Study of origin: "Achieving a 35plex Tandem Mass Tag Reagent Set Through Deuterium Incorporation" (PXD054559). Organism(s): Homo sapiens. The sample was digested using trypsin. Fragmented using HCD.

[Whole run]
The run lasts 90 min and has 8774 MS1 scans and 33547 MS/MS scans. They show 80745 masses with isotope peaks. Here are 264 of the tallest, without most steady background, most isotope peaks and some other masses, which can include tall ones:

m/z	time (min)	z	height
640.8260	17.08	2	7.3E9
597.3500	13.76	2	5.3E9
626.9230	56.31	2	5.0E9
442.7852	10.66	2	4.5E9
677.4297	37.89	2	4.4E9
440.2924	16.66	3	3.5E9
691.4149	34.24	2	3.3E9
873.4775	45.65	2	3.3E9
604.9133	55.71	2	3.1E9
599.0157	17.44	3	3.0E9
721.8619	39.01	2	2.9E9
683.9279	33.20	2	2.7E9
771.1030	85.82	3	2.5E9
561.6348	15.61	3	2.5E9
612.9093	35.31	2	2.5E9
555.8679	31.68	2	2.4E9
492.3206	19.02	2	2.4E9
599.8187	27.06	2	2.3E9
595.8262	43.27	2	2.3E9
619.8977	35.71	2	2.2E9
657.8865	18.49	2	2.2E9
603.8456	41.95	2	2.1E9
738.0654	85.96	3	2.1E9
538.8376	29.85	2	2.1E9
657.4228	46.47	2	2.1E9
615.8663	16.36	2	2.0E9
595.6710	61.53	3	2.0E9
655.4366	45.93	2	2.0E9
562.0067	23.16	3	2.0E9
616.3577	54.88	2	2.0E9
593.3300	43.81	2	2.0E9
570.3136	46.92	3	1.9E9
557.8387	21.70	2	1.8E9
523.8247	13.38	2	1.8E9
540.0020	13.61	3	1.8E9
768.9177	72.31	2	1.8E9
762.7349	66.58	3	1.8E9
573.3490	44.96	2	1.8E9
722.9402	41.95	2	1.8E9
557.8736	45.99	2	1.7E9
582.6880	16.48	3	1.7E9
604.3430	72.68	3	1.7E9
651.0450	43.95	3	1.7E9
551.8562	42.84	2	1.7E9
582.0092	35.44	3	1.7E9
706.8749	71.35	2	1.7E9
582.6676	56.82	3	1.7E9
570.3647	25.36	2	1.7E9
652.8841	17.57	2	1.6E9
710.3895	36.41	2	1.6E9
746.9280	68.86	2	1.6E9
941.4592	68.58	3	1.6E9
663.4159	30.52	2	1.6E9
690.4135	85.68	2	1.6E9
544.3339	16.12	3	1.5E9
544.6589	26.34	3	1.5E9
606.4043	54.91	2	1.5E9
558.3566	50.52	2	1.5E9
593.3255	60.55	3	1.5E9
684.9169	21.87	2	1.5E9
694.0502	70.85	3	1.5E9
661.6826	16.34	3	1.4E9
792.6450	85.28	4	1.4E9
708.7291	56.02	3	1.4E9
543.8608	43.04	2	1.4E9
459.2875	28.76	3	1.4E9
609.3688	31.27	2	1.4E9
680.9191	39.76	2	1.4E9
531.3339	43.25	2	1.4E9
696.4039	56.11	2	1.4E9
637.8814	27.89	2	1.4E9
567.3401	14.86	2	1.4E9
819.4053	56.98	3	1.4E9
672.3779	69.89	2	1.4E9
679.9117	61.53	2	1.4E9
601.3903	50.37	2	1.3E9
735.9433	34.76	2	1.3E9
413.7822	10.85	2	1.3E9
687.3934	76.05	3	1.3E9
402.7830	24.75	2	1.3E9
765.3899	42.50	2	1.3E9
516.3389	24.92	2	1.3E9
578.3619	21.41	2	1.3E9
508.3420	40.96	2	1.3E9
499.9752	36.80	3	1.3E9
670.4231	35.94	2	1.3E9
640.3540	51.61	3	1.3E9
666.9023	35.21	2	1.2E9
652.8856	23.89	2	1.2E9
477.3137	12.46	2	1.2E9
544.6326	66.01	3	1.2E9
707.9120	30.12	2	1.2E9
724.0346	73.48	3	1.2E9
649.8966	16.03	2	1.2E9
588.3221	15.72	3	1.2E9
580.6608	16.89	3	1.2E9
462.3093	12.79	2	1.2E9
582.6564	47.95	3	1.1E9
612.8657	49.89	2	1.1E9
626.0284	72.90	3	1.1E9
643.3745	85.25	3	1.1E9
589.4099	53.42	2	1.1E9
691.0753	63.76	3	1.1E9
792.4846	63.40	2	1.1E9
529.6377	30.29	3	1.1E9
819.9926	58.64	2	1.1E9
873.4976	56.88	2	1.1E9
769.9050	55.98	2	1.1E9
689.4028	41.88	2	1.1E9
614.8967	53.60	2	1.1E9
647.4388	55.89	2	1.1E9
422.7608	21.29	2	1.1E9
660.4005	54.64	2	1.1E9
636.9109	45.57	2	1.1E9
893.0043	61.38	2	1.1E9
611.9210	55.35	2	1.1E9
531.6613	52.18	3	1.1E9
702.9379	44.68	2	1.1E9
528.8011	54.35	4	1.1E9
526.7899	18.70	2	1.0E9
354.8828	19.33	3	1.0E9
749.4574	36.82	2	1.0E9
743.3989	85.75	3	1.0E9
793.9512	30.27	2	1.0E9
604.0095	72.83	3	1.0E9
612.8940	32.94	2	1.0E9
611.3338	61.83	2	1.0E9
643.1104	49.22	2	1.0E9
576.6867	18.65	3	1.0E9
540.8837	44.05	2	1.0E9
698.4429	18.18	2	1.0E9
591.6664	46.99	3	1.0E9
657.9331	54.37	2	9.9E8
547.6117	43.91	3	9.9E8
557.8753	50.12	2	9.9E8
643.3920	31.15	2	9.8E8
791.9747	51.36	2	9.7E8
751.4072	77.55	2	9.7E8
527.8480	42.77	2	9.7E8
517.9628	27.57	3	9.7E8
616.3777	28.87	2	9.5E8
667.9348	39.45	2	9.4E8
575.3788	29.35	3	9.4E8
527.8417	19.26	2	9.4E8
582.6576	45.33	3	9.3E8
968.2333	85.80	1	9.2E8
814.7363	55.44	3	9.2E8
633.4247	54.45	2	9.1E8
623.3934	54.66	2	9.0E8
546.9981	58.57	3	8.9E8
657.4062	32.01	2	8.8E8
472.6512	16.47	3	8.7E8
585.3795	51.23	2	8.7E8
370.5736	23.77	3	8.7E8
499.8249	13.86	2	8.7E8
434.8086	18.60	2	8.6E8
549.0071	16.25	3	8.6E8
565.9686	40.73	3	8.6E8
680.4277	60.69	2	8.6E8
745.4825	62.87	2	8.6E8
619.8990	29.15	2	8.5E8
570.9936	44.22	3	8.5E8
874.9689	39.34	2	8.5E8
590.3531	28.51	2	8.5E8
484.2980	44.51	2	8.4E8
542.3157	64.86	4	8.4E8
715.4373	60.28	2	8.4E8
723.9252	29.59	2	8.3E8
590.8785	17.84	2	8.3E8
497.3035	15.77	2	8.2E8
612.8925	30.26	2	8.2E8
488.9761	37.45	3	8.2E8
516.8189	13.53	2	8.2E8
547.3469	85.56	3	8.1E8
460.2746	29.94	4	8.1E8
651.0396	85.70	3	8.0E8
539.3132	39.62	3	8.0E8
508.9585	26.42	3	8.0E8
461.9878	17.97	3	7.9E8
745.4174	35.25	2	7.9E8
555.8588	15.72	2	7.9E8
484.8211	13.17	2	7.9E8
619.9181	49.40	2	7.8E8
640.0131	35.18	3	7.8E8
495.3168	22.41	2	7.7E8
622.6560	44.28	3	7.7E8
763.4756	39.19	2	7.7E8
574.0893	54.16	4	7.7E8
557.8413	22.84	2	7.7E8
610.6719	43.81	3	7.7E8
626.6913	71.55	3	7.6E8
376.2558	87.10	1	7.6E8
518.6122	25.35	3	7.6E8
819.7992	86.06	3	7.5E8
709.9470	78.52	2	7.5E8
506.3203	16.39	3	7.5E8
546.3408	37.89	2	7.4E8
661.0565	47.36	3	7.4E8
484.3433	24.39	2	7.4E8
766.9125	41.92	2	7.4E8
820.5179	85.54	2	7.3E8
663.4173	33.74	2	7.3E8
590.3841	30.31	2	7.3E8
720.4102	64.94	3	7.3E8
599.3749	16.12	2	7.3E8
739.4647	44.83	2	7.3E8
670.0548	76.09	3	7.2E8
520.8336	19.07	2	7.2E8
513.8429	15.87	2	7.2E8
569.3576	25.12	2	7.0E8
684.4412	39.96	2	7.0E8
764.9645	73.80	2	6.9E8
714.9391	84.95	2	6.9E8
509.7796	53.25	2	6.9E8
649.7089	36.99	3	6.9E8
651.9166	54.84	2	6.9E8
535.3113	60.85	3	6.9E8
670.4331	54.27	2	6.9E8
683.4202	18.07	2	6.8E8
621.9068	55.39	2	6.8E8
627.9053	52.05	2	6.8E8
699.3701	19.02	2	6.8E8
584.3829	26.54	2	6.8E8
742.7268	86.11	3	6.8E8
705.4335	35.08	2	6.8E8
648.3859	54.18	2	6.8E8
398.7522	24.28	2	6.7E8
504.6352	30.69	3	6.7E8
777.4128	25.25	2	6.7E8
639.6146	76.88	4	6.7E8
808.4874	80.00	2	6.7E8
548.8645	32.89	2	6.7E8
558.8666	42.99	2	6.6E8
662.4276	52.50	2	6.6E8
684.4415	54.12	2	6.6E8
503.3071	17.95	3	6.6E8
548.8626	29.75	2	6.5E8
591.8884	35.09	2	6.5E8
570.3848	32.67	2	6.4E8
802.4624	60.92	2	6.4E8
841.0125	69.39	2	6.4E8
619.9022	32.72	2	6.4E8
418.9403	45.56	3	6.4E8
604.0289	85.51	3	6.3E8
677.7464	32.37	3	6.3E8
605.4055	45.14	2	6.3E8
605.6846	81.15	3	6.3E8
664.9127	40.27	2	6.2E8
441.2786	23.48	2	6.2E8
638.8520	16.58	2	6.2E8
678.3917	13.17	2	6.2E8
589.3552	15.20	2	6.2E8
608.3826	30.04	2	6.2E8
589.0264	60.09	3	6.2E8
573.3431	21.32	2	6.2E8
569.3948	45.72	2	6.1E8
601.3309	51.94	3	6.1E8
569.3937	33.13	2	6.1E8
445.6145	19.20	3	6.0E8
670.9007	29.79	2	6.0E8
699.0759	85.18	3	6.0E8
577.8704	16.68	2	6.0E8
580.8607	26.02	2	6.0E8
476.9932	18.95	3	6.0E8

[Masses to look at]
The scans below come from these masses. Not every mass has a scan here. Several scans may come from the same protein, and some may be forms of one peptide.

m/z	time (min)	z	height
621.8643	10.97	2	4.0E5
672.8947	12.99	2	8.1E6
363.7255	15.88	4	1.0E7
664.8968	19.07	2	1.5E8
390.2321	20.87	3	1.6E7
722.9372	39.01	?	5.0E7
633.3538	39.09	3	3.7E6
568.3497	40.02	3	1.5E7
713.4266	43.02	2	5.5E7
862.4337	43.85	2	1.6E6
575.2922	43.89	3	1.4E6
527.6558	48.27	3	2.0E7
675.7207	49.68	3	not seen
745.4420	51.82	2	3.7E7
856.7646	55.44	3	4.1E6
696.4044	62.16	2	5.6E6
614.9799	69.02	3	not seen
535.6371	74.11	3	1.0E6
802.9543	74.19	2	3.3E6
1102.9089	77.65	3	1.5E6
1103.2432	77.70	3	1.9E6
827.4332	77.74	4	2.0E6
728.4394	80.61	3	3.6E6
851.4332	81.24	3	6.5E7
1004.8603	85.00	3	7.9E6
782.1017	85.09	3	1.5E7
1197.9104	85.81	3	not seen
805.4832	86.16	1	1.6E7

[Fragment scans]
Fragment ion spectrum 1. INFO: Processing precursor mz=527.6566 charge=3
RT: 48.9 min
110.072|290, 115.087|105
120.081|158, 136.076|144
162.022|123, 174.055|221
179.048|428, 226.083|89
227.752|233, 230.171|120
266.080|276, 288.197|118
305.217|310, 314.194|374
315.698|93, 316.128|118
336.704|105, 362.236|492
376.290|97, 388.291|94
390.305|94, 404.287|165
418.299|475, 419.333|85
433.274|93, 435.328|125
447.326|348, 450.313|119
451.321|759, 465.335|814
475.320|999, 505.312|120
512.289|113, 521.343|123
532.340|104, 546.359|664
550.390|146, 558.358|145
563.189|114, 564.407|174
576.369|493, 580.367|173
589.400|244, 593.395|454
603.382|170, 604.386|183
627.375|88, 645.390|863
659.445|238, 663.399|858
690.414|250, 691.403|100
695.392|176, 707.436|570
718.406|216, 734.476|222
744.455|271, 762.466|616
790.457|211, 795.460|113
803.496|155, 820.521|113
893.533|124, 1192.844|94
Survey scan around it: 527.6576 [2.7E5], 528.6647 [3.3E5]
Peak labels: -
Putative IDs: no confident match

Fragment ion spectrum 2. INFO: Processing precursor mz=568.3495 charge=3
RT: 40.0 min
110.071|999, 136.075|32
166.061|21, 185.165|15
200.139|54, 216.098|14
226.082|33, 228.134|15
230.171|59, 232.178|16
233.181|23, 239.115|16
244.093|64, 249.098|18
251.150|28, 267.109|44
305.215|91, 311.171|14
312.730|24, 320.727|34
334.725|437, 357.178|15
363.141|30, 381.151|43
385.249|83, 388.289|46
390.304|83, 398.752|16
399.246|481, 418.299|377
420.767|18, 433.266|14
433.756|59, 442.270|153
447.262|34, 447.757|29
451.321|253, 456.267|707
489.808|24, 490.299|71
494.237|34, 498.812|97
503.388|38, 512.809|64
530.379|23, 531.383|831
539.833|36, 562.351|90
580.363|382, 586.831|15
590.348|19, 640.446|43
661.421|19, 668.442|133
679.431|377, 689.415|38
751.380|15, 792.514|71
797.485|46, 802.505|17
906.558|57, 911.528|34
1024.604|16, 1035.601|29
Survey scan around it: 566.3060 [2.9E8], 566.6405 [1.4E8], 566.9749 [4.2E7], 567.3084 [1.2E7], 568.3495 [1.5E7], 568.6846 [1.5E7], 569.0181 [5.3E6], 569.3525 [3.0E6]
Peak labels: 110.071 [imm(H)], 200.139 [internal-NI-CO], 216.098 [internal-EN-CO], 226.082 [internal-EN-H2O], 228.134 [internal-NI], 239.115 [internal-HE-CO], 244.093 [internal-EN], 249.098 [internal-HE-H2O], 251.150 [internal-IH], 267.109 [internal-HE], 305.215 [tag ion], 334.725 [b3²⁺], 357.178 [internal-ENI], 363.141 [internal-HEN-H2O], 381.151 [internal-HEN], 390.304 [a1], 399.246 [b4²⁺], 418.299 [b1], 447.262 [b5-H2O²⁺], 447.757 [b5-NH3²⁺], 451.321 [y1], 456.267 [b5²⁺], 494.237 [internal-IHEN], 503.388 [a2], 512.809 [b6²⁺], 531.383 [b2], 562.351 [y2-H2O], 580.363 [y2], 586.831 [y7²⁺], 640.446 [a3], 661.421 [y3-H2O], 668.442 [b3], 679.431 [y3], 792.514 [y4], 797.485 [b4], 906.558 [y5], 911.528 [b5], 1024.604 [b6], 1035.601 [y6]
Putative IDs:
  [TMTpro]-IIHENIVEK[TMTpro], probability 0.99

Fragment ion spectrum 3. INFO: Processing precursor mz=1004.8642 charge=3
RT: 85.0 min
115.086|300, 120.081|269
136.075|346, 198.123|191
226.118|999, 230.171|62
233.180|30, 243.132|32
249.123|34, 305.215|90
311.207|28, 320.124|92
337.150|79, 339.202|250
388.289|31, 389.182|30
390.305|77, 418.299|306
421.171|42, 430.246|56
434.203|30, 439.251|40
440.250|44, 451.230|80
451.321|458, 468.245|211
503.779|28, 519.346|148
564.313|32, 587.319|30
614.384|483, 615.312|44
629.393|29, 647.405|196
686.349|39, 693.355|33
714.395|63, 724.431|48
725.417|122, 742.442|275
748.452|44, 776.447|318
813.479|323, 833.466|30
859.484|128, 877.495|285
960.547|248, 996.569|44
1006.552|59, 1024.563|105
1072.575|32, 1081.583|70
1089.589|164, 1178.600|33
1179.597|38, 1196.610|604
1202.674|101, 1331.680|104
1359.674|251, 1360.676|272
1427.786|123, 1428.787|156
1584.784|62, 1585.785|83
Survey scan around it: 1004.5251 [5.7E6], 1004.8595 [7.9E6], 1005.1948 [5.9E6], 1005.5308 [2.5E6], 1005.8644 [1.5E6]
Peak labels: 120.081 [imm(F)], 136.075 [imm(Y)], 198.123 [internal-PQ-CO], 226.118 [internal-PQ], 243.132 [internal-LE], 249.123 [internal-TF], 305.215 [tag ion], 320.124 [internal-FGD], 339.202 [internal-PQL], 389.182 [internal-YPQ], 390.305 [a1], 418.299 [b1], 421.171 [internal-TFGD], 451.230 [internal-PQPQ], 451.321 [y1], 468.245 [internal-PQLE], 519.346 [b2], 564.313 [internal-PQPQL], 614.384 [y2], 615.312 [internal-PQLEF], 629.393 [b3-H2O], 647.405 [b3], 686.349 [internal-PQLEFA], 693.355 [internal-PQPQLE], 714.395 [y9²⁺], 724.431 [y3-H2O], 725.417 [y3-NH3], 742.442 [y3], 748.452 [a4], 776.447 [b4], 813.479 [y4], 859.484 [b5-H2O], 877.495 [b5], 960.547 [y5], 996.569 [a6], 1006.552 [b6-H2O], 1024.563 [b6], 1081.583 [b7], 1089.589 [y6], 1178.600 [b8-H2O], 1179.597 [b8-H2O M+1], 1196.610 [b8], 1202.674 [y7], 1331.680 [a9], 1359.674 [b9], 1360.676 [b9 M+1], 1427.786 [y9], 1428.787 [y9 M+1], 1584.784 [b11], 1585.785 [b11 M+1]
Putative IDs:
  [TMTpro]-ITQETFGDYPQPQLEFAQYK[TMTpro] with an M+1 precursor, probability 0.99

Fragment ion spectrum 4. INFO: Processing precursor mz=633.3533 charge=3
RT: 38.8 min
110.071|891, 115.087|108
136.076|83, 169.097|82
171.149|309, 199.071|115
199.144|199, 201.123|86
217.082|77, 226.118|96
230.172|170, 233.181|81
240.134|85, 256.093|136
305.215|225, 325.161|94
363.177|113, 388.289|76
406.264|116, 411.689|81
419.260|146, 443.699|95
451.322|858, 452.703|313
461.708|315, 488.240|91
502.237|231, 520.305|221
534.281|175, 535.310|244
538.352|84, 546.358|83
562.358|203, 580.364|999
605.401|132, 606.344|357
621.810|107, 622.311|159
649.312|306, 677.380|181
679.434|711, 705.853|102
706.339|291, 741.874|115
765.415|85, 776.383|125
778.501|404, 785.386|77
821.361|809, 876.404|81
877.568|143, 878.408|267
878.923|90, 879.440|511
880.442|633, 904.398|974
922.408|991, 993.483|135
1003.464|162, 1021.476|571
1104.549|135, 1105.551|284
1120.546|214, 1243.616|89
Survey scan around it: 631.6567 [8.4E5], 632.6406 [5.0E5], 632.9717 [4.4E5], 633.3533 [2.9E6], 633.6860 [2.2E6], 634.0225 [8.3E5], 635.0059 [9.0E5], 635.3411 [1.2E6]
Peak labels: 171.149 [internal-VV-CO], 199.071 [internal-DT-H2O], 199.144 [internal-VV], 201.123 [internal-TV], 217.082 [internal-DT], 305.215 [tag ion], 419.260 [b1], 451.322 [y1], 534.281 [b2], 562.358 [y2-H2O], 580.364 [y2], 649.312 [b3], 679.434 [y3], 706.339 [b4], 778.501 [y4], 821.361 [b5], 877.568 [y5], 904.398 [b6-H2O], 922.408 [b6], 993.483 [a7], 1003.464 [b7-H2O], 1021.476 [b7], 1120.546 [b8]
Putative IDs:
  [TMTpro]-NDDGDTVVVVEK[TMTpro], probability 0.99

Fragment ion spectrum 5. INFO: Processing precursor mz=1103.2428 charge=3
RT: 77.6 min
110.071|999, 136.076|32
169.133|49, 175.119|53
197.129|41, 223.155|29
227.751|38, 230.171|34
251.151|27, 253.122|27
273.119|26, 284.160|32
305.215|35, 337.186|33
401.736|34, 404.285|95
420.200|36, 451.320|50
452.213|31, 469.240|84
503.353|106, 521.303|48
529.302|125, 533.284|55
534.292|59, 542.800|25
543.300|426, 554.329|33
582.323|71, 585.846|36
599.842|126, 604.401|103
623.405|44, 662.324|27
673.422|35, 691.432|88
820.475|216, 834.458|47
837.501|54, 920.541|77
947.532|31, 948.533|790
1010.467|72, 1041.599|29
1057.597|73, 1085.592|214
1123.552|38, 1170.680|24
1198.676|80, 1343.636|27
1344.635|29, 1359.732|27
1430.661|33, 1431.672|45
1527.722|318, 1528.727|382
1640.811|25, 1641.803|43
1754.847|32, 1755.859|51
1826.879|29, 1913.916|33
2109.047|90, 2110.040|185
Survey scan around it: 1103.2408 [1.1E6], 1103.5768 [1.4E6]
Peak labels: 110.071 [imm(H)], 136.076 [imm(Y)], 169.133 [internal-PV-CO], 175.119 [y1], 197.129 [internal-PV], 223.155 [internal-HI-CO], 251.151 [internal-HI], 284.160 [internal-PVS], 305.215 [tag ion], 404.285 [b1], 420.200 [y4], 503.353 [b2], 533.284 [y5], 534.292 [b7-H2O²⁺], 543.300 [b7²⁺], 599.842 [b8²⁺], 604.401 [b3], 662.324 [y6], 673.422 [b4-H2O], 691.432 [b4], 820.475 [b5], 834.458 [b13²⁺], 920.541 [a6], 948.533 [b6], 1010.467 [y9], 1057.597 [a7], 1085.592 [b7], 1123.552 [y10], 1170.680 [a8], 1198.676 [b8], 1343.636 [y12], 1344.635 [y12 M+1], 1430.661 [y13], 1431.672 [y13 M+1], 1527.722 [y14], 1528.727 [y14 M+1], 1640.811 [y15], 1641.803 [y15 M+1], 1755.859 [y16], 1826.879 [y17], 1913.916 [y18], 2110.040 [y20]
Putative IDs:
  [TMTpro]-VVTSEQHIPVSAN[Deamidated]LPSGYLGYQELGMGR, probability 0.80
  [TMTpro]-VVTSEQHIPVSANLPSGYLGYQELGMGR with an M+1 precursor, probability 0.10
Either deamidation, or the instrument picked a heavier isotope.

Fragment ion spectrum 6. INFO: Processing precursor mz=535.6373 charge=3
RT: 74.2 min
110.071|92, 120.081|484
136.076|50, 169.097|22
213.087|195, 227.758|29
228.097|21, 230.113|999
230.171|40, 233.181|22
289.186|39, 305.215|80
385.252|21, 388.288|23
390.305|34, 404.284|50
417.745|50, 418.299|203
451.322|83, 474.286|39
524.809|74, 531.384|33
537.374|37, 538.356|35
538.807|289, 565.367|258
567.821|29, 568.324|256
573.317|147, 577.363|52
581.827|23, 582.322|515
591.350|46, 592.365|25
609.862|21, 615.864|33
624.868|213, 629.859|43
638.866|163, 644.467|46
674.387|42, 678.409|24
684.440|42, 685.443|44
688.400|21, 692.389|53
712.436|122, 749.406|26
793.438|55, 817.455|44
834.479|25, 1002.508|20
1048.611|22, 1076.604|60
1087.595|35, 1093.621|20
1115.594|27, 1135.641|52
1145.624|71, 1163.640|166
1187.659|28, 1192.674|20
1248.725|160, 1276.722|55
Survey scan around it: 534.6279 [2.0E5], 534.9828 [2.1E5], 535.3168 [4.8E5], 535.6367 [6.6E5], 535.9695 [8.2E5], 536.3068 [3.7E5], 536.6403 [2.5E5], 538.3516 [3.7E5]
Peak labels: 120.081 [imm(F)], 213.087 [y2-NH3], 230.113 [y2], 305.215 [tag ion], 417.745 [b4²⁺], 474.286 [b5²⁺], 538.807 [b6²⁺], 573.317 [b7-H2O²⁺], 582.322 [b7²⁺], 629.859 [b8-H2O²⁺], 638.866 [b8²⁺], 688.400 [b9²⁺], 817.455 [b4-NH3], 834.479 [b4], 1048.611 [a6], 1076.604 [b6], 1135.641 [a7], 1145.624 [b7-H2O], 1163.640 [b7], 1248.725 [a8], 1276.722 [b8]
Putative IDs:
  [TMTpro]-RFPELESLVPN, probability 0.99

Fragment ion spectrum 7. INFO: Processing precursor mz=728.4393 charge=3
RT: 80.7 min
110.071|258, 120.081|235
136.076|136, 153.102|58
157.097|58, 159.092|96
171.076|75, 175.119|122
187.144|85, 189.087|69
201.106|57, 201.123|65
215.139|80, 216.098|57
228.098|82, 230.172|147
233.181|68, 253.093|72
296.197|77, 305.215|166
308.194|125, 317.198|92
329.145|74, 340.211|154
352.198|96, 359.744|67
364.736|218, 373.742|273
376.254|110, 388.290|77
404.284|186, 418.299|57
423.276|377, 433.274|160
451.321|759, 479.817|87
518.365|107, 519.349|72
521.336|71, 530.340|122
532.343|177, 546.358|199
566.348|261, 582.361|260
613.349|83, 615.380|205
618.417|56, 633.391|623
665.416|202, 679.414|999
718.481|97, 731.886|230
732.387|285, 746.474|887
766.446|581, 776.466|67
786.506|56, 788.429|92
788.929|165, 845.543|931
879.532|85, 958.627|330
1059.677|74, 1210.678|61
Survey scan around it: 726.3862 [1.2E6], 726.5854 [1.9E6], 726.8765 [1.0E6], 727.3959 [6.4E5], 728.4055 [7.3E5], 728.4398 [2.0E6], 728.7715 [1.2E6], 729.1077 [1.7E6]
Peak labels: 171.076 [internal-TS-H2O], 187.144 [internal-TI-CO], 189.087 [internal-TS], 201.123 [internal-LS], 215.139 [internal-TI], 305.215 [tag ion], 340.211 [y3²⁺], 404.284 [b1], 451.321 [y1], 532.343 [b2], 582.361 [y2], 613.349 [y9²⁺], 615.380 [b3-H2O], 633.391 [b3], 679.414 [y3], 718.481 [a4], 746.474 [b4], 766.446 [y4], 845.543 [b5], 879.532 [y5], 958.627 [b6], 1059.677 [b7]
Putative IDs:
  [TMTpro]-VQTIVLTSGTLSPMK[TMTpro], probability 0.99

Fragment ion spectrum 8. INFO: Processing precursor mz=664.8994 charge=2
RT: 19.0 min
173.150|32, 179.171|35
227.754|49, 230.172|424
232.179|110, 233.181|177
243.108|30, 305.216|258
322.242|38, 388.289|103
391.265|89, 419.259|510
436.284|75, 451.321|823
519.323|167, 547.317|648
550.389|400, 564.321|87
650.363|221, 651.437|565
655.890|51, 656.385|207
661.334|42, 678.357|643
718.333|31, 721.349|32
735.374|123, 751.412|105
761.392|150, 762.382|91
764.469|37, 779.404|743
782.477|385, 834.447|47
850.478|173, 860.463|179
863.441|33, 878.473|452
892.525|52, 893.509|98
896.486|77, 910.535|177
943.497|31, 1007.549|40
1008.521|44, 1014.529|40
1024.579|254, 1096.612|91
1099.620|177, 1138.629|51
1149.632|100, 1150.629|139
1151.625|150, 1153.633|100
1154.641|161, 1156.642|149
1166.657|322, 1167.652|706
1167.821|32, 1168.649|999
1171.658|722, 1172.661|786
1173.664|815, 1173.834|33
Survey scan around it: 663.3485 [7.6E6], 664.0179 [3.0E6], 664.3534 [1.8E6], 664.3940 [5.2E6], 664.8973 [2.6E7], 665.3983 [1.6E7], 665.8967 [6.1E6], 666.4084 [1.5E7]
Peak labels: 305.216 [tag ion], 391.265 [a1], 419.259 [b1], 451.321 [y1], 519.323 [a3], 547.317 [b3], 550.389 [y2], 650.363 [a4], 651.437 [y3], 655.890 [parent-H2O²⁺], 656.385 [parent-NH3²⁺], 661.334 [b4-NH3], 678.357 [b4], 751.412 [a5], 761.392 [b5-H2O], 762.382 [b5-NH3], 764.469 [y4-H2O], 779.404 [b5], 782.477 [y4], 850.478 [a6], 860.463 [b6-H2O], 878.473 [b6], 892.525 [y6-H2O], 893.509 [y6-NH3], 910.535 [y6]
Putative IDs:
  [TMTpro]-NAGMTVK[TMTpro], probability 0.98

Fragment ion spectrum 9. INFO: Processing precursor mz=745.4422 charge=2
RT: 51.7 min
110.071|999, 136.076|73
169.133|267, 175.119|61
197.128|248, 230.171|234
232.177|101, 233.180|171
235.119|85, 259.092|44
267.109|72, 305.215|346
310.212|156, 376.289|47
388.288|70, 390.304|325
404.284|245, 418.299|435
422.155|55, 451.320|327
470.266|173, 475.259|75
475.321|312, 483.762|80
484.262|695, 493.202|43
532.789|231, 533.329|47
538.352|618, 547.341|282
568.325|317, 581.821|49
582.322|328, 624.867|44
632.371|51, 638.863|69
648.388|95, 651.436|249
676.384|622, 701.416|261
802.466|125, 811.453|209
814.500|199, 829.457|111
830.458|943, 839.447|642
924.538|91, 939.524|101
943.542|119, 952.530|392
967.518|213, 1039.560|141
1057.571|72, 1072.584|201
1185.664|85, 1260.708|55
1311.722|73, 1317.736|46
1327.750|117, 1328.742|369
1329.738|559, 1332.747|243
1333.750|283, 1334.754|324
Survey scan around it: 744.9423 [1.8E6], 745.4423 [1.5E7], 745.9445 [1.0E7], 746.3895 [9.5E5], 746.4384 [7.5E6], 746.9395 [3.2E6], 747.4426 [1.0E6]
Peak labels: 136.076 [imm(Y)], 305.215 [tag ion], 390.304 [a1], 418.299 [b1], 422.155 [internal-EEY], 451.320 [y1], 538.352 [y2], 547.341 [b2], 648.388 [a3], 651.436 [y3], 676.384 [b3], 811.453 [a4], 814.500 [y4], 839.447 [b4], 924.538 [a5], 943.542 [y5], 952.530 [b5], 1039.560 [b6], 1072.584 [y6]
Putative IDs:
  [TMTpro]-IEEYISK[TMTpro], probability 0.80
  [TMTpro]-LEEYISK[TMTpro], probability 0.20
I/L variants: identical fragment masses.

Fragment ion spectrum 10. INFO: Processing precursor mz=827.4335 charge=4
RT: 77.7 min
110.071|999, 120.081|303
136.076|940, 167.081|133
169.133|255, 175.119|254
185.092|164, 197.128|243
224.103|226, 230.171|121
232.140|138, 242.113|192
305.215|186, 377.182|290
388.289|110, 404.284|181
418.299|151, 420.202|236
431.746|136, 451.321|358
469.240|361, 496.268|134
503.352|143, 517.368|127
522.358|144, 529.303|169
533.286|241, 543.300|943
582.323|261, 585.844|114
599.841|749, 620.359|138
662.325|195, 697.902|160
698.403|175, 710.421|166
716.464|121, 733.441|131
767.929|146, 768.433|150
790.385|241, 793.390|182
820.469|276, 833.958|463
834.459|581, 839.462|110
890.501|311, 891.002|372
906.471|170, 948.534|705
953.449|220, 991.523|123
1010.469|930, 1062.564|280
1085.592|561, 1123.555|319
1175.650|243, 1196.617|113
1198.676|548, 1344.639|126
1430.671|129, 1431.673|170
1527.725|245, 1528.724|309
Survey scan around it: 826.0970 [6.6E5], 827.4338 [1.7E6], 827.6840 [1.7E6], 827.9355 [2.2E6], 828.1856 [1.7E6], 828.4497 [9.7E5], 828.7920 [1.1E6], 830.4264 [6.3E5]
Peak labels: 110.071 [imm(H)], 136.076 [imm(Y)], 167.081 [internal-PS-H2O], 169.133 [internal-PV-CO], 175.119 [y1], 185.092 [internal-PS], 197.128 [internal-PV], 224.103 [internal-PSG-H2O], 232.140 [y2], 242.113 [internal-PSG], 305.215 [tag ion], 404.284 [b1], 420.202 [y4], 469.240 [internal-PVSAN], 503.352 [b2], 533.286 [y5], 543.300 [b7²⁺], 582.323 [internal-PVSANL], 599.841 [b8²⁺], 662.325 [y6], 697.902 [b10²⁺], 698.403 [b10²⁺ M+1], 767.929 [b12-H2O²⁺], 768.433 [b12-H2O²⁺ M+1], 790.385 [y7], 820.469 [b5], 833.958 [b13²⁺], 834.459 [b13²⁺ M+1], 890.501 [b14²⁺], 891.002 [b14²⁺ M+1], 948.534 [b6], 953.449 [y8], 1010.469 [y9], 1085.592 [b7], 1123.555 [y10], 1198.676 [b8], 1430.671 [y13], 1431.673 [y13 M+1], 1527.725 [y14], 1528.724 [y14 M+1]
Putative IDs:
  [TMTpro]-VVTSEQHIPVSANLPSGYLGYQELGMGR, probability 0.99

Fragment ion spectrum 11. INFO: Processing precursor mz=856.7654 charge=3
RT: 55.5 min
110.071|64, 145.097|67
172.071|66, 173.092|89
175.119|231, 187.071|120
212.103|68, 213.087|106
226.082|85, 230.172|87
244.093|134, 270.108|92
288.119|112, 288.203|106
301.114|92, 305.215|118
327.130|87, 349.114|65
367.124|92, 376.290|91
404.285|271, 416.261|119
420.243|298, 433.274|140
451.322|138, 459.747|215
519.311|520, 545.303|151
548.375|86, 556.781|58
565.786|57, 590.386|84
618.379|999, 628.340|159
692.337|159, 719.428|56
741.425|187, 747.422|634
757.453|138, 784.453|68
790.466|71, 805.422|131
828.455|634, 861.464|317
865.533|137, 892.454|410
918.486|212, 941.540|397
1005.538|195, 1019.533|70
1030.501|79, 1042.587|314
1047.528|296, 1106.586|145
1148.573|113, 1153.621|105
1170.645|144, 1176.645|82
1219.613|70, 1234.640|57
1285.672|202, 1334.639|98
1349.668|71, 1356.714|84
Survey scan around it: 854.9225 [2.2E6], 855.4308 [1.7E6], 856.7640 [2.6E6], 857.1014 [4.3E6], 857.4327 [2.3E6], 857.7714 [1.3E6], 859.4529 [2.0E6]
Peak labels: 145.097 [internal-TA-CO], 172.071 [internal-NG], 173.092 [internal-TA], 175.119 [y1], 187.071 [internal-GE], 226.082 [internal-EN-H2O], 244.093 [internal-EN], 270.108 [internal-GET-H2O], 288.119 [internal-GET], 288.203 [y2], 301.114 [internal-ENG], 305.215 [tag ion], 416.261 [y3], 420.243 [b1], 519.311 [b2], 545.303 [y4], 590.386 [a3], 618.379 [b3], 628.340 [y5-CH4SO], 692.337 [y5], 719.428 [a4], 741.425 [y6-CH4SO], 747.422 [b4], 805.422 [y6], 828.455 [y7-CH4SO], 861.464 [b5], 892.454 [y7], 918.486 [b6], 941.540 [y8-CH4SO], 1005.538 [y8], 1019.533 [a7], 1030.501 [b7-NH3], 1042.587 [y9-CH4SO], 1047.528 [b7], 1106.586 [y9], 1148.573 [b8], 1170.645 [y10-CH4SO], 1219.613 [b9], 1234.640 [y10], 1285.672 [y11-CH4SO], 1334.639 [b10], 1349.668 [y11], 1356.714 [y12-CH4SO]
Putative IDs:
  [TMTpro]-DVVENGETADQTLSLM[Oxidation]EQLR, probability 0.99

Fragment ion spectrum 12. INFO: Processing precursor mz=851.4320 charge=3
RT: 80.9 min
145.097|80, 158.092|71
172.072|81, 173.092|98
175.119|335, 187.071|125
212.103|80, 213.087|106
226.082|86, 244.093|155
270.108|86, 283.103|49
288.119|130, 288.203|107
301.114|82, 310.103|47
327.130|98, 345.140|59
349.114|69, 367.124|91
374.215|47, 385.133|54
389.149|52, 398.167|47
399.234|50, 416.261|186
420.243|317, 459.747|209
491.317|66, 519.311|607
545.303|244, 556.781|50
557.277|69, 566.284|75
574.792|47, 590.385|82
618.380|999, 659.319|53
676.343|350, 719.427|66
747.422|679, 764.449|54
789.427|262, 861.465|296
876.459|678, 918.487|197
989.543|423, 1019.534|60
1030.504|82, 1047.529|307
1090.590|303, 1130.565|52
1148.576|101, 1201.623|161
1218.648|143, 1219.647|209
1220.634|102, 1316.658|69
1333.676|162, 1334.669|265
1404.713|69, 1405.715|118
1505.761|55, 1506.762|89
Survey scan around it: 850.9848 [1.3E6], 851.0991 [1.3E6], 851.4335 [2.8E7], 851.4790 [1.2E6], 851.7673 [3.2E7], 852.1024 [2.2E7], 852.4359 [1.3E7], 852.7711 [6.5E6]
Against scan 11, the neutral mass is about 16.00 Da lighter. Recurring here: that scan's b5, b6, b7, b8, y1, y2, y3 and y4. Shifted by that mass: that scan's y5 to 676.343, y6 to 789.427, y7 to 876.459, y8 to 989.543, y9 to 1090.590.
Peak labels: 145.097 [internal-TA-CO], 158.092 [y1-NH3], 172.072 [internal-NG], 173.092 [internal-TA], 175.119 [y1], 187.071 [internal-GE], 226.082 [internal-EN-H2O], 244.093 [internal-EN], 270.108 [internal-GET-H2O], 283.103 [internal-ENG-H2O], 288.119 [internal-GET], 288.203 [y2], 301.114 [internal-ENG], 327.130 [internal-DQT-H2O], 345.140 [internal-DQT], 389.149 [internal-MEQ], 399.234 [y3-NH3], 416.261 [y3], 420.243 [b1], 491.317 [a2], 519.311 [b2], 545.303 [y4], 590.385 [a3], 618.380 [b3], 659.319 [y5-NH3], 676.343 [y5], 719.427 [a4], 747.422 [b4], 789.427 [y6], 861.465 [b5], 876.459 [y7], 918.487 [b6], 989.543 [y8], 1019.534 [a7], 1030.504 [b7-NH3], 1047.529 [b7], 1090.590 [y9], 1130.565 [b8-H2O], 1148.576 [b8], 1218.648 [y10], 1219.647 [y10 M+1], 1316.658 [y11-NH3], 1333.676 [y11], 1404.713 [y12], 1505.761 [y13], 1506.762 [y13 M+1]
Putative IDs:
  [TMTpro]-DVVENGETADQTLSLMEQLR, probability 0.99

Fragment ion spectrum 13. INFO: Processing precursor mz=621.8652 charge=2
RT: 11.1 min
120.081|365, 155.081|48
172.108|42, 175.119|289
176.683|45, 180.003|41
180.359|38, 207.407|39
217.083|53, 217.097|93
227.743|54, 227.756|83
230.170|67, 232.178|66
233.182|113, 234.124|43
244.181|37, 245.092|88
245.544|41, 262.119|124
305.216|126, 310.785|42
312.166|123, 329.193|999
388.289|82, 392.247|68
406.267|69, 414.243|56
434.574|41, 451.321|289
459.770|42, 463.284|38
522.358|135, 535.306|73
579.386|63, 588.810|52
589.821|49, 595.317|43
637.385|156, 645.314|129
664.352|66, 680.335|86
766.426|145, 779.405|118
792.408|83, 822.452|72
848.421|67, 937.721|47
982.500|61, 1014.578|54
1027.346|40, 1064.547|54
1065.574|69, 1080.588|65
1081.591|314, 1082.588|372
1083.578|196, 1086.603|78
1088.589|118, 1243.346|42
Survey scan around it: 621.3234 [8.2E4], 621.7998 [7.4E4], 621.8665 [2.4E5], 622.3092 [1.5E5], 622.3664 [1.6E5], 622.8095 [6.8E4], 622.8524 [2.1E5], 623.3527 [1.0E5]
Peak labels: -
Putative IDs: no reliable match

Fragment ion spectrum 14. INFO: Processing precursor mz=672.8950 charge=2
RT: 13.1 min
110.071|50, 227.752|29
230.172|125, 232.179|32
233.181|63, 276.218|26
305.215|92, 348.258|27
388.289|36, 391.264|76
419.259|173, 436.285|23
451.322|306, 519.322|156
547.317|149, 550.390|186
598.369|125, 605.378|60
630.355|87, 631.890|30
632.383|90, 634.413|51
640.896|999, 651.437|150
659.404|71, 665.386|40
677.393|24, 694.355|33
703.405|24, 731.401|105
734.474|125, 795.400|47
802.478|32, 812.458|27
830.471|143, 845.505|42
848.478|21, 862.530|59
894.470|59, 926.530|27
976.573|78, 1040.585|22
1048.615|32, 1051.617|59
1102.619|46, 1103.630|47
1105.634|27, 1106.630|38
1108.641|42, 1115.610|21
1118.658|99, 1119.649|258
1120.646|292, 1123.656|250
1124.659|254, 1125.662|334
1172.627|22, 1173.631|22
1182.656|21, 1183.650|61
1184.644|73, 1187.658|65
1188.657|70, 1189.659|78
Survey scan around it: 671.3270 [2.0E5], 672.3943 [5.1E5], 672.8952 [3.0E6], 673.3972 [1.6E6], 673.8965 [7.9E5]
Compared with scan 8, the neutral mass is about 15.99 Da heavier. Recurring here: that scan's b1, b3, y1, y2 and y3. Shifted by that mass: that scan's b4 to 694.355, b5 to 795.400, b6 to 894.470, y6 to 926.530.
Peak labels: 305.215 [tag ion], 391.264 [a1], 419.259 [b1], 451.322 [y1], 519.322 [a3], 547.317 [b3], 550.390 [y2], 630.355 [b4-CH4SO], 634.413 [y3-NH3], 640.896 [parent-CH4SO²⁺], 651.437 [y3], 694.355 [b4], 731.401 [b5-CH4SO], 734.474 [y4-CH4SO], 795.400 [b5], 830.471 [b6-CH4SO], 862.530 [y6-CH4SO], 894.470 [b6], 926.530 [y6]
Putative IDs:
  [TMTpro]-NAGM[Oxidation]TVK[TMTpro], probability 0.98

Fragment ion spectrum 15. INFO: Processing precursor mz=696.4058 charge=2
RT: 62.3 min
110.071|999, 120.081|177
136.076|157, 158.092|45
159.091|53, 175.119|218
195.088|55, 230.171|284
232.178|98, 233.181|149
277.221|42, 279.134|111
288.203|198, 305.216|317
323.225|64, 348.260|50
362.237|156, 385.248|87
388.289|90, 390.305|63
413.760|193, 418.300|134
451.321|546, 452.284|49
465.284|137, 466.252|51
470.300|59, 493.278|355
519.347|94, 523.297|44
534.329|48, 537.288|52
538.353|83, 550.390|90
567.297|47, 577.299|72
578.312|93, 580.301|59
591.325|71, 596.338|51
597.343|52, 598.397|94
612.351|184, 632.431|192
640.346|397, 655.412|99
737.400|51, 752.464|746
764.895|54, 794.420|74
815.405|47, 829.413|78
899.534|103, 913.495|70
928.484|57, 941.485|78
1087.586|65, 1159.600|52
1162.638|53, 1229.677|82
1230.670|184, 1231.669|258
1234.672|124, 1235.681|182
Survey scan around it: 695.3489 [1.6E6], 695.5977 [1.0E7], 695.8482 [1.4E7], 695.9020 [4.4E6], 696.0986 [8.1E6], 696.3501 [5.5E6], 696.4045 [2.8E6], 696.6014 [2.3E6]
Peak labels: 120.081 [imm(F)], 305.216 [tag ion], 362.237 [b1], 451.321 [y1], 465.284 [a2], 493.278 [b2], 612.351 [a3], 640.346 [b3], 655.412 [y3], 737.400 [b4], 752.464 [y4], 794.420 [b5], 899.534 [y5], 913.495 [a6], 941.485 [b6]
Putative IDs:
  [TMTpro]-GMFPGFK[TMTpro], probability 0.99

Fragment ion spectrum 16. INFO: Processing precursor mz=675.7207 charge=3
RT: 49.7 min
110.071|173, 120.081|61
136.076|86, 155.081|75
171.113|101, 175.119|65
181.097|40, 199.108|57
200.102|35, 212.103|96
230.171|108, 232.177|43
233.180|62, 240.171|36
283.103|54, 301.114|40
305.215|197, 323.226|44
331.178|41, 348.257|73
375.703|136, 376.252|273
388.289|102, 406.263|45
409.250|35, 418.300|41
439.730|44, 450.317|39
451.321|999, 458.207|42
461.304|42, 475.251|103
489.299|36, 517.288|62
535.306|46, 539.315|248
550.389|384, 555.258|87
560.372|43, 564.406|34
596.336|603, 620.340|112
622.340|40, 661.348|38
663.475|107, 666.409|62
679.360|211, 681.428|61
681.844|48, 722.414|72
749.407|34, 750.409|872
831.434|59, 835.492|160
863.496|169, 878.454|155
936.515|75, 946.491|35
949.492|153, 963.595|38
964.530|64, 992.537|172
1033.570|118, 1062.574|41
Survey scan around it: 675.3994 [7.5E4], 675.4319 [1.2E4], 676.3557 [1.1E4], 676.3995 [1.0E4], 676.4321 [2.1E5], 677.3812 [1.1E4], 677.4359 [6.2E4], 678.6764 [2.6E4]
Peak labels: 171.113 [internal-LG], 200.102 [internal-AQ], 283.103 [internal-GNE-H2O], 301.114 [internal-GNE], 305.215 [tag ion], 406.263 [b1], 451.321 [y1], 535.306 [b2], 550.389 [y2], 622.340 [b3], 661.348 [b4-H2O], 663.475 [y3], 679.360 [b4], 878.454 [b6], 949.492 [b7], 1062.574 [b8]
Putative IDs:
  [TMTpro]-TESGAQALGNELVK[TMTpro], probability 0.99

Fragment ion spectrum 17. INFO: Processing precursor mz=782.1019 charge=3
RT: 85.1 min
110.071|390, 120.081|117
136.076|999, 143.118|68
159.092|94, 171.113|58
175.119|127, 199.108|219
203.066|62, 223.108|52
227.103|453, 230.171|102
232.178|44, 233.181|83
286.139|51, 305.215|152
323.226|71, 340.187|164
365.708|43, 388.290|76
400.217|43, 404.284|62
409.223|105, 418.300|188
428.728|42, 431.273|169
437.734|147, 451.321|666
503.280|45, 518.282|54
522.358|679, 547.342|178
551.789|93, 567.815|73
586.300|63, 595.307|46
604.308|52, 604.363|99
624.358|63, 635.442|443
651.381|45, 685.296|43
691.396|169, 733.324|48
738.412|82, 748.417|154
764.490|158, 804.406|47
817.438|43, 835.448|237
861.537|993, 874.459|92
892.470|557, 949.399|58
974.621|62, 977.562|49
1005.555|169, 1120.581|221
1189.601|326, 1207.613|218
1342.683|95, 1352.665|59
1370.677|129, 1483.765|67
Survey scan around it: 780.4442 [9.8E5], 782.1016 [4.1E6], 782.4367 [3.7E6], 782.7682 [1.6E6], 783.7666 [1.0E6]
Peak labels: 136.076 [imm(Y)], 143.118 [internal-GL-CO], 171.113 [internal-GL], 199.108 [internal-PE-CO], 203.066 [internal-DS], 227.103 [internal-PE], 286.139 [internal-GLD], 305.215 [tag ion], 340.187 [internal-LPE], 418.300 [b1], 431.273 [y5²⁺], 451.321 [y1], 522.358 [y2], 547.342 [b2], 604.363 [b3], 635.442 [y3], 691.396 [b4], 748.417 [b5], 764.490 [y4], 817.438 [b6-H2O], 835.448 [b6], 861.537 [y5], 874.459 [b7-H2O], 892.470 [b7], 974.621 [y6], 977.562 [a8], 1005.555 [b8], 1120.581 [b9], 1189.601 [b10-H2O], 1207.613 [b10], 1342.683 [a11], 1352.665 [b11-H2O], 1370.677 [b11], 1483.765 [b12]
Putative IDs:
  [TMTpro]-LEGSGSGLDSYLPELAK[TMTpro], probability 0.99

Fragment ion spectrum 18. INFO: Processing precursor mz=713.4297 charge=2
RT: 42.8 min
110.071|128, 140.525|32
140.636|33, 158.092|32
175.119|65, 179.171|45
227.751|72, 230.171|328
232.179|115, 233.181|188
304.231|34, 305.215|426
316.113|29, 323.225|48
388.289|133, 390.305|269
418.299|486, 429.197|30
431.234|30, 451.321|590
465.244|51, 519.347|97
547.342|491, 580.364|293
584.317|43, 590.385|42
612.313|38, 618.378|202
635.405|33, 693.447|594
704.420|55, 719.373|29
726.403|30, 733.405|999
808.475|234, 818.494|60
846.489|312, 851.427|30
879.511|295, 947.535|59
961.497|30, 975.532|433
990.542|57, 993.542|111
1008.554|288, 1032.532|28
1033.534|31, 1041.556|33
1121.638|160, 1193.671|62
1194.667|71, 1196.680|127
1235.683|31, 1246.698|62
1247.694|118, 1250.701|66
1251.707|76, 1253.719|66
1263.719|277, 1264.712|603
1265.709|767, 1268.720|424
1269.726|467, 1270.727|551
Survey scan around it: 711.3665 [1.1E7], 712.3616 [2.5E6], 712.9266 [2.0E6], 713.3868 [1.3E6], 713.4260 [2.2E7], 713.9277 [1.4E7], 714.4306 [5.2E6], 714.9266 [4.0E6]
Peak labels: 305.215 [tag ion], 316.113 [internal-EAD], 390.305 [a1], 418.299 [b1], 429.197 [internal-EADL], 451.321 [y1], 519.347 [a2], 547.342 [b2], 580.364 [y2], 590.385 [a3], 618.378 [b3], 693.447 [y3], 704.420 [parent-H2O²⁺], 733.405 [b4], 808.475 [y4], 818.494 [a5], 846.489 [b5], 879.511 [y5], 947.535 [a6], 975.532 [b6], 990.542 [y6-H2O], 1008.554 [y6]
Putative IDs:
  [TMTpro]-LEADLEK[TMTpro], probability 0.70
  [TMTpro]-IEADIEK[TMTpro], probability 0.25
I/L variants: identical fragment masses.

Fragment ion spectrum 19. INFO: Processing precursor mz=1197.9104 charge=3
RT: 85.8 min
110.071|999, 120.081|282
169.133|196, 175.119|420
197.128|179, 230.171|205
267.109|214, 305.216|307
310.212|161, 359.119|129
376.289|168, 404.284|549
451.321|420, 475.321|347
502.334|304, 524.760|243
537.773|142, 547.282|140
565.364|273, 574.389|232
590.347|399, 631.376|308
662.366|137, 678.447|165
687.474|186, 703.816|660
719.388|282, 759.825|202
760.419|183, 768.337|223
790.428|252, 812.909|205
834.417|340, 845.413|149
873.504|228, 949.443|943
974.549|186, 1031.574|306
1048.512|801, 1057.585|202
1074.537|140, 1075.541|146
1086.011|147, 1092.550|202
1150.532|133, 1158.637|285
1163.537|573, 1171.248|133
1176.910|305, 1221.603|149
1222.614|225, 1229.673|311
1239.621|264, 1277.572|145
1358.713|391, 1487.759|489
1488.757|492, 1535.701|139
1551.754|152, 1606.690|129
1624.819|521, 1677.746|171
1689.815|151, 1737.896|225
Peak labels: 110.071 [imm(H)], 175.119 [y1], 267.109 [internal-HE], 305.216 [tag ion], 359.119 [internal-DNE], 376.289 [a1], 404.284 [b1], 475.321 [b2], 502.334 [y4], 590.347 [b3], 631.376 [y5], 719.388 [b4], 760.419 [y6], 834.417 [b5], 873.504 [y7], 949.443 [b6], 974.549 [y8], 1048.512 [b7], 1057.585 [y9-CH4SO], 1158.637 [y10-CH4SO], 1163.537 [b8], 1229.673 [y11-CH4SO], 1277.572 [b9], 1358.713 [y12-CH4SO], 1487.759 [y13-CH4SO], 1488.757 [y13-CH4SO M+1], 1551.754 [y13], 1606.690 [b12], 1624.819 [y14-CH4SO], 1677.746 [b13], 1737.896 [y15-CH4SO]
Putative IDs:
  [TMTpro]-VADEDDVDNEEAALLHEEATM[Oxidation]TIEELLTR, probability 0.99

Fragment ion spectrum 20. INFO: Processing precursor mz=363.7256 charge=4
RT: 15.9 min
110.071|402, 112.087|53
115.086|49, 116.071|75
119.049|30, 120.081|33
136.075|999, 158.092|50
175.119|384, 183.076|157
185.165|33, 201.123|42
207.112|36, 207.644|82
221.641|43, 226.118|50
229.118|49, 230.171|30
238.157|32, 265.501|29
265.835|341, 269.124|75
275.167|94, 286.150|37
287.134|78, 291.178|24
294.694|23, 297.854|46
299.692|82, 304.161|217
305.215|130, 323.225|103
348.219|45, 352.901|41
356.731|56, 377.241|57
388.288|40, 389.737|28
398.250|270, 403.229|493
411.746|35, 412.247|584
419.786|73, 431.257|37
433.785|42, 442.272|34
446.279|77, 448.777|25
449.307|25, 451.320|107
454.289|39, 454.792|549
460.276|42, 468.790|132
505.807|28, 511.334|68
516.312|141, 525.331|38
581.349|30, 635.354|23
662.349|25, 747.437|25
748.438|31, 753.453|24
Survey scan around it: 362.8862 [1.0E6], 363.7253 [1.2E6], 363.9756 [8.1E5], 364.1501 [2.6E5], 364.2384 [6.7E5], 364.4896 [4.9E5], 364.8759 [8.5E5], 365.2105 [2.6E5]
Peak labels: 110.071 [imm(H)], 112.087 [imm(R-NH3)], 158.092 [y1-NH3], 175.119 [y1], 201.123 [internal-VE-CO], 221.641 [b1²⁺], 226.118 [internal-PQ], 229.118 [internal-VE], 275.167 [b4³⁺], 286.150 [y2-H2O], 287.134 [y2-NH3], 291.178 [b2-NH3²⁺], 299.692 [b2²⁺], 304.161 [y2], 305.215 [tag ion], 348.219 [b3²⁺], 403.229 [y3], 412.247 [b4²⁺], 442.272 [b1], 460.276 [b5-NH3²⁺], 468.790 [b5²⁺], 505.807 [y8²⁺], 516.312 [y4], 525.331 [b6²⁺], 581.349 [b2-NH3]
Putative IDs:
  [TMTpro]-HRPQLLVER, probability 0.99

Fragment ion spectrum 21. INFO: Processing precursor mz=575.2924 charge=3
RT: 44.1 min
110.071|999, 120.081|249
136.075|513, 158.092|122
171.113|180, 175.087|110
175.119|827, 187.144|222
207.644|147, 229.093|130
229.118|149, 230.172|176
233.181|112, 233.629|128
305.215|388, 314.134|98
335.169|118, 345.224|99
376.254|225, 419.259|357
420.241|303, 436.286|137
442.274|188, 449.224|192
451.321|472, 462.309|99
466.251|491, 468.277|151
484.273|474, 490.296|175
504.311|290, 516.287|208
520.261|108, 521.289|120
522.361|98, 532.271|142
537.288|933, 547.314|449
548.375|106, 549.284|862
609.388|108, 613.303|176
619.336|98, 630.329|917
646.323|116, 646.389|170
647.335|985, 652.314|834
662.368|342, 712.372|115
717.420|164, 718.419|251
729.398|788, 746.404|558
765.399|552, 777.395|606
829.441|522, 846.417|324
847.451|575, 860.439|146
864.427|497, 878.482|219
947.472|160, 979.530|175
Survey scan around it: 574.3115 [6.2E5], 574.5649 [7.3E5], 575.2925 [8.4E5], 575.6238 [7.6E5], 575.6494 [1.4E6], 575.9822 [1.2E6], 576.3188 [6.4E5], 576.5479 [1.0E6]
Peak labels: 158.092 [y1-NH3], 175.119 [y1], 305.215 [tag ion], 420.241 [b1], 516.287 [y4], 521.289 [a2], 549.284 [b2], 613.303 [y5-NH3], 630.329 [y5], 662.368 [b3], 712.372 [y6-NH3], 729.398 [y6], 777.395 [b4], 846.417 [b5-H2O], 860.439 [y7], 864.427 [b5], 947.472 [y8]
Putative IDs:
  [TMTpro]-DELDSMVNNNIR, probability 0.99

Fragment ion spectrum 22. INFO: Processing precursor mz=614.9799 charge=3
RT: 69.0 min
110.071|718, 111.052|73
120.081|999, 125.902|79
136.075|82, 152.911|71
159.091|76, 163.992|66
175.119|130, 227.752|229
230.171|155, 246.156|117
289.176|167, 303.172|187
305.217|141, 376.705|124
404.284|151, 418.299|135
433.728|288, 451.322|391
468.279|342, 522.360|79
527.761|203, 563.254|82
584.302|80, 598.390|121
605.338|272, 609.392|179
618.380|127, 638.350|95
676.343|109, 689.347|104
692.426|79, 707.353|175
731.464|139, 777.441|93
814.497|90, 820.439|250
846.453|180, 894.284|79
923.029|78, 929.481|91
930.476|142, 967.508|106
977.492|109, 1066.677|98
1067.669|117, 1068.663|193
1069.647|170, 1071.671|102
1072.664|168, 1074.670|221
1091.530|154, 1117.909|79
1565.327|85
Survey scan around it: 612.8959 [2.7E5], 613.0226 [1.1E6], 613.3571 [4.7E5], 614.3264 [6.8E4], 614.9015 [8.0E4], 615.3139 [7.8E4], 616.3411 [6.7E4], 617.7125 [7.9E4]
Peak labels: 110.071 [imm(H)], 120.081 [imm(F)], 136.075 [imm(Y)], 175.119 [y1], 246.156 [y2], 303.172 [b2²⁺], 305.217 [tag ion], 376.705 [b3²⁺], 433.728 [b4²⁺], 468.279 [b1], 527.761 [b6²⁺], 563.254 [y5], 584.302 [b7²⁺], 605.338 [b2], 676.343 [y6], 846.453 [y8], 977.492 [y9], 1091.530 [y10]
Putative IDs:
  [TMTpro]-YHFNMGLLMGEAR, probability 0.99

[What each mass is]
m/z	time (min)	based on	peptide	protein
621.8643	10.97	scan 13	unknown	-
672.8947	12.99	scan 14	[TMTpro]-NAGM[Oxidation]TVK[TMTpro]	DOCK9
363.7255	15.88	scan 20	[TMTpro]-HRPQLLVER	QARS1
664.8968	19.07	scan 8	[TMTpro]-NAGMTVK[TMTpro]	DOCK9
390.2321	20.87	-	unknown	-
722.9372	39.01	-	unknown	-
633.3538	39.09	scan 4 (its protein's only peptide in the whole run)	[TMTpro]-NDDGDTVVVVEK[TMTpro]	STX2 (rests on one peptide)
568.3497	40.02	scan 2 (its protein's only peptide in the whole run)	[TMTpro]-IIHENIVEK[TMTpro]	CENPN (rests on one peptide)
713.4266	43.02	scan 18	[TMTpro]-LEADLEK[TMTpro] (I or L uncertain)	QARS1 (or a close relative)
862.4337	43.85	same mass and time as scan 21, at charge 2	[TMTpro]-DELDSMVNNNIR	BRIP1
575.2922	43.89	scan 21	[TMTpro]-DELDSMVNNNIR	BRIP1
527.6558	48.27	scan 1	unknown	-
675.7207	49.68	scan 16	[TMTpro]-TESGAQALGNELVK[TMTpro]	DOCK9
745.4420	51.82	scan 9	[TMTpro]-IEEYISK[TMTpro] (I or L uncertain)	PRPF31 (or a close relative)
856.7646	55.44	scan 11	[TMTpro]-DVVENGETADQTLSLM[Oxidation]EQLR	QARS1
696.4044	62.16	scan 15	[TMTpro]-GMFPGFK[TMTpro]	BRIP1
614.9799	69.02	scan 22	[TMTpro]-YHFNMGLLMGEAR	QARS1
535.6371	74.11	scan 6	[TMTpro]-RFPELESLVPN	PRPF31
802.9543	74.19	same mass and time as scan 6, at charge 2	[TMTpro]-RFPELESLVPN	PRPF31
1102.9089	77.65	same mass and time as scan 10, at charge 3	[TMTpro]-VVTSEQHIPVSANLPSGYLGYQELGMGR	DOCK9
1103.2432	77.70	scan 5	[TMTpro]-VVTSEQHIPVSAN[Deamidated]LPSGYLGYQELGMGR (uncertain)	DOCK9
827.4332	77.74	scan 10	[TMTpro]-VVTSEQHIPVSANLPSGYLGYQELGMGR	DOCK9
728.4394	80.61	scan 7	[TMTpro]-VQTIVLTSGTLSPMK[TMTpro]	BRIP1
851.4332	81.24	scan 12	[TMTpro]-DVVENGETADQTLSLMEQLR	QARS1
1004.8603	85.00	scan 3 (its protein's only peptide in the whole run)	[TMTpro]-ITQETFGDYPQPQLEFAQYK[TMTpro] with an M+1 precursor	CENPN (rests on one peptide)
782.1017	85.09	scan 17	[TMTpro]-LEGSGSGLDSYLPELAK[TMTpro]	DOCK9
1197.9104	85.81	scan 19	[TMTpro]-VADEDDVDNEEAALLHEEATM[Oxidation]TIEELLTR	PPM1G
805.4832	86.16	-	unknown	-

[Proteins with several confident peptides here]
- Scans 2 and 3: 2 peptides of Centromere protein N (CENPN, Q96H22). These scans cover residues 237-245 and 251-270 of its 339 residues.
- Scans 5, 8, 10, 14, 16 and 17: 4 peptides of Dedicator of cytokinesis protein 9 (DOCK9, Q9BZ29). These scans cover residues 305-321, 768-795, 838-851 and 1191-1197 of its 2069 residues.
- Scans 6 and 9: 2 peptides of U4/U6 small nuclear ribonucleoprotein Prp31 (PRPF31, Q8WWY3). These scans cover residues 67-73 and 121-131 of its 499 residues. 1 of the peptides could also come from a close relative.
- Scans 7, 15 and 21: 3 peptides of Fanconi anemia group J protein (BRIP1, Q9BX63). These scans cover residues 420-431, 607-621 and 1243-1249 of its 1249 residues.
- Scans 11, 12, 18, 20 and 22: 4 peptides of Glutamine--tRNA ligase (QARS1, P47897). These scans cover residues 133-154, 181-187 and 206-225 of its 775 residues. 1 of the peptides could also come from a close relative.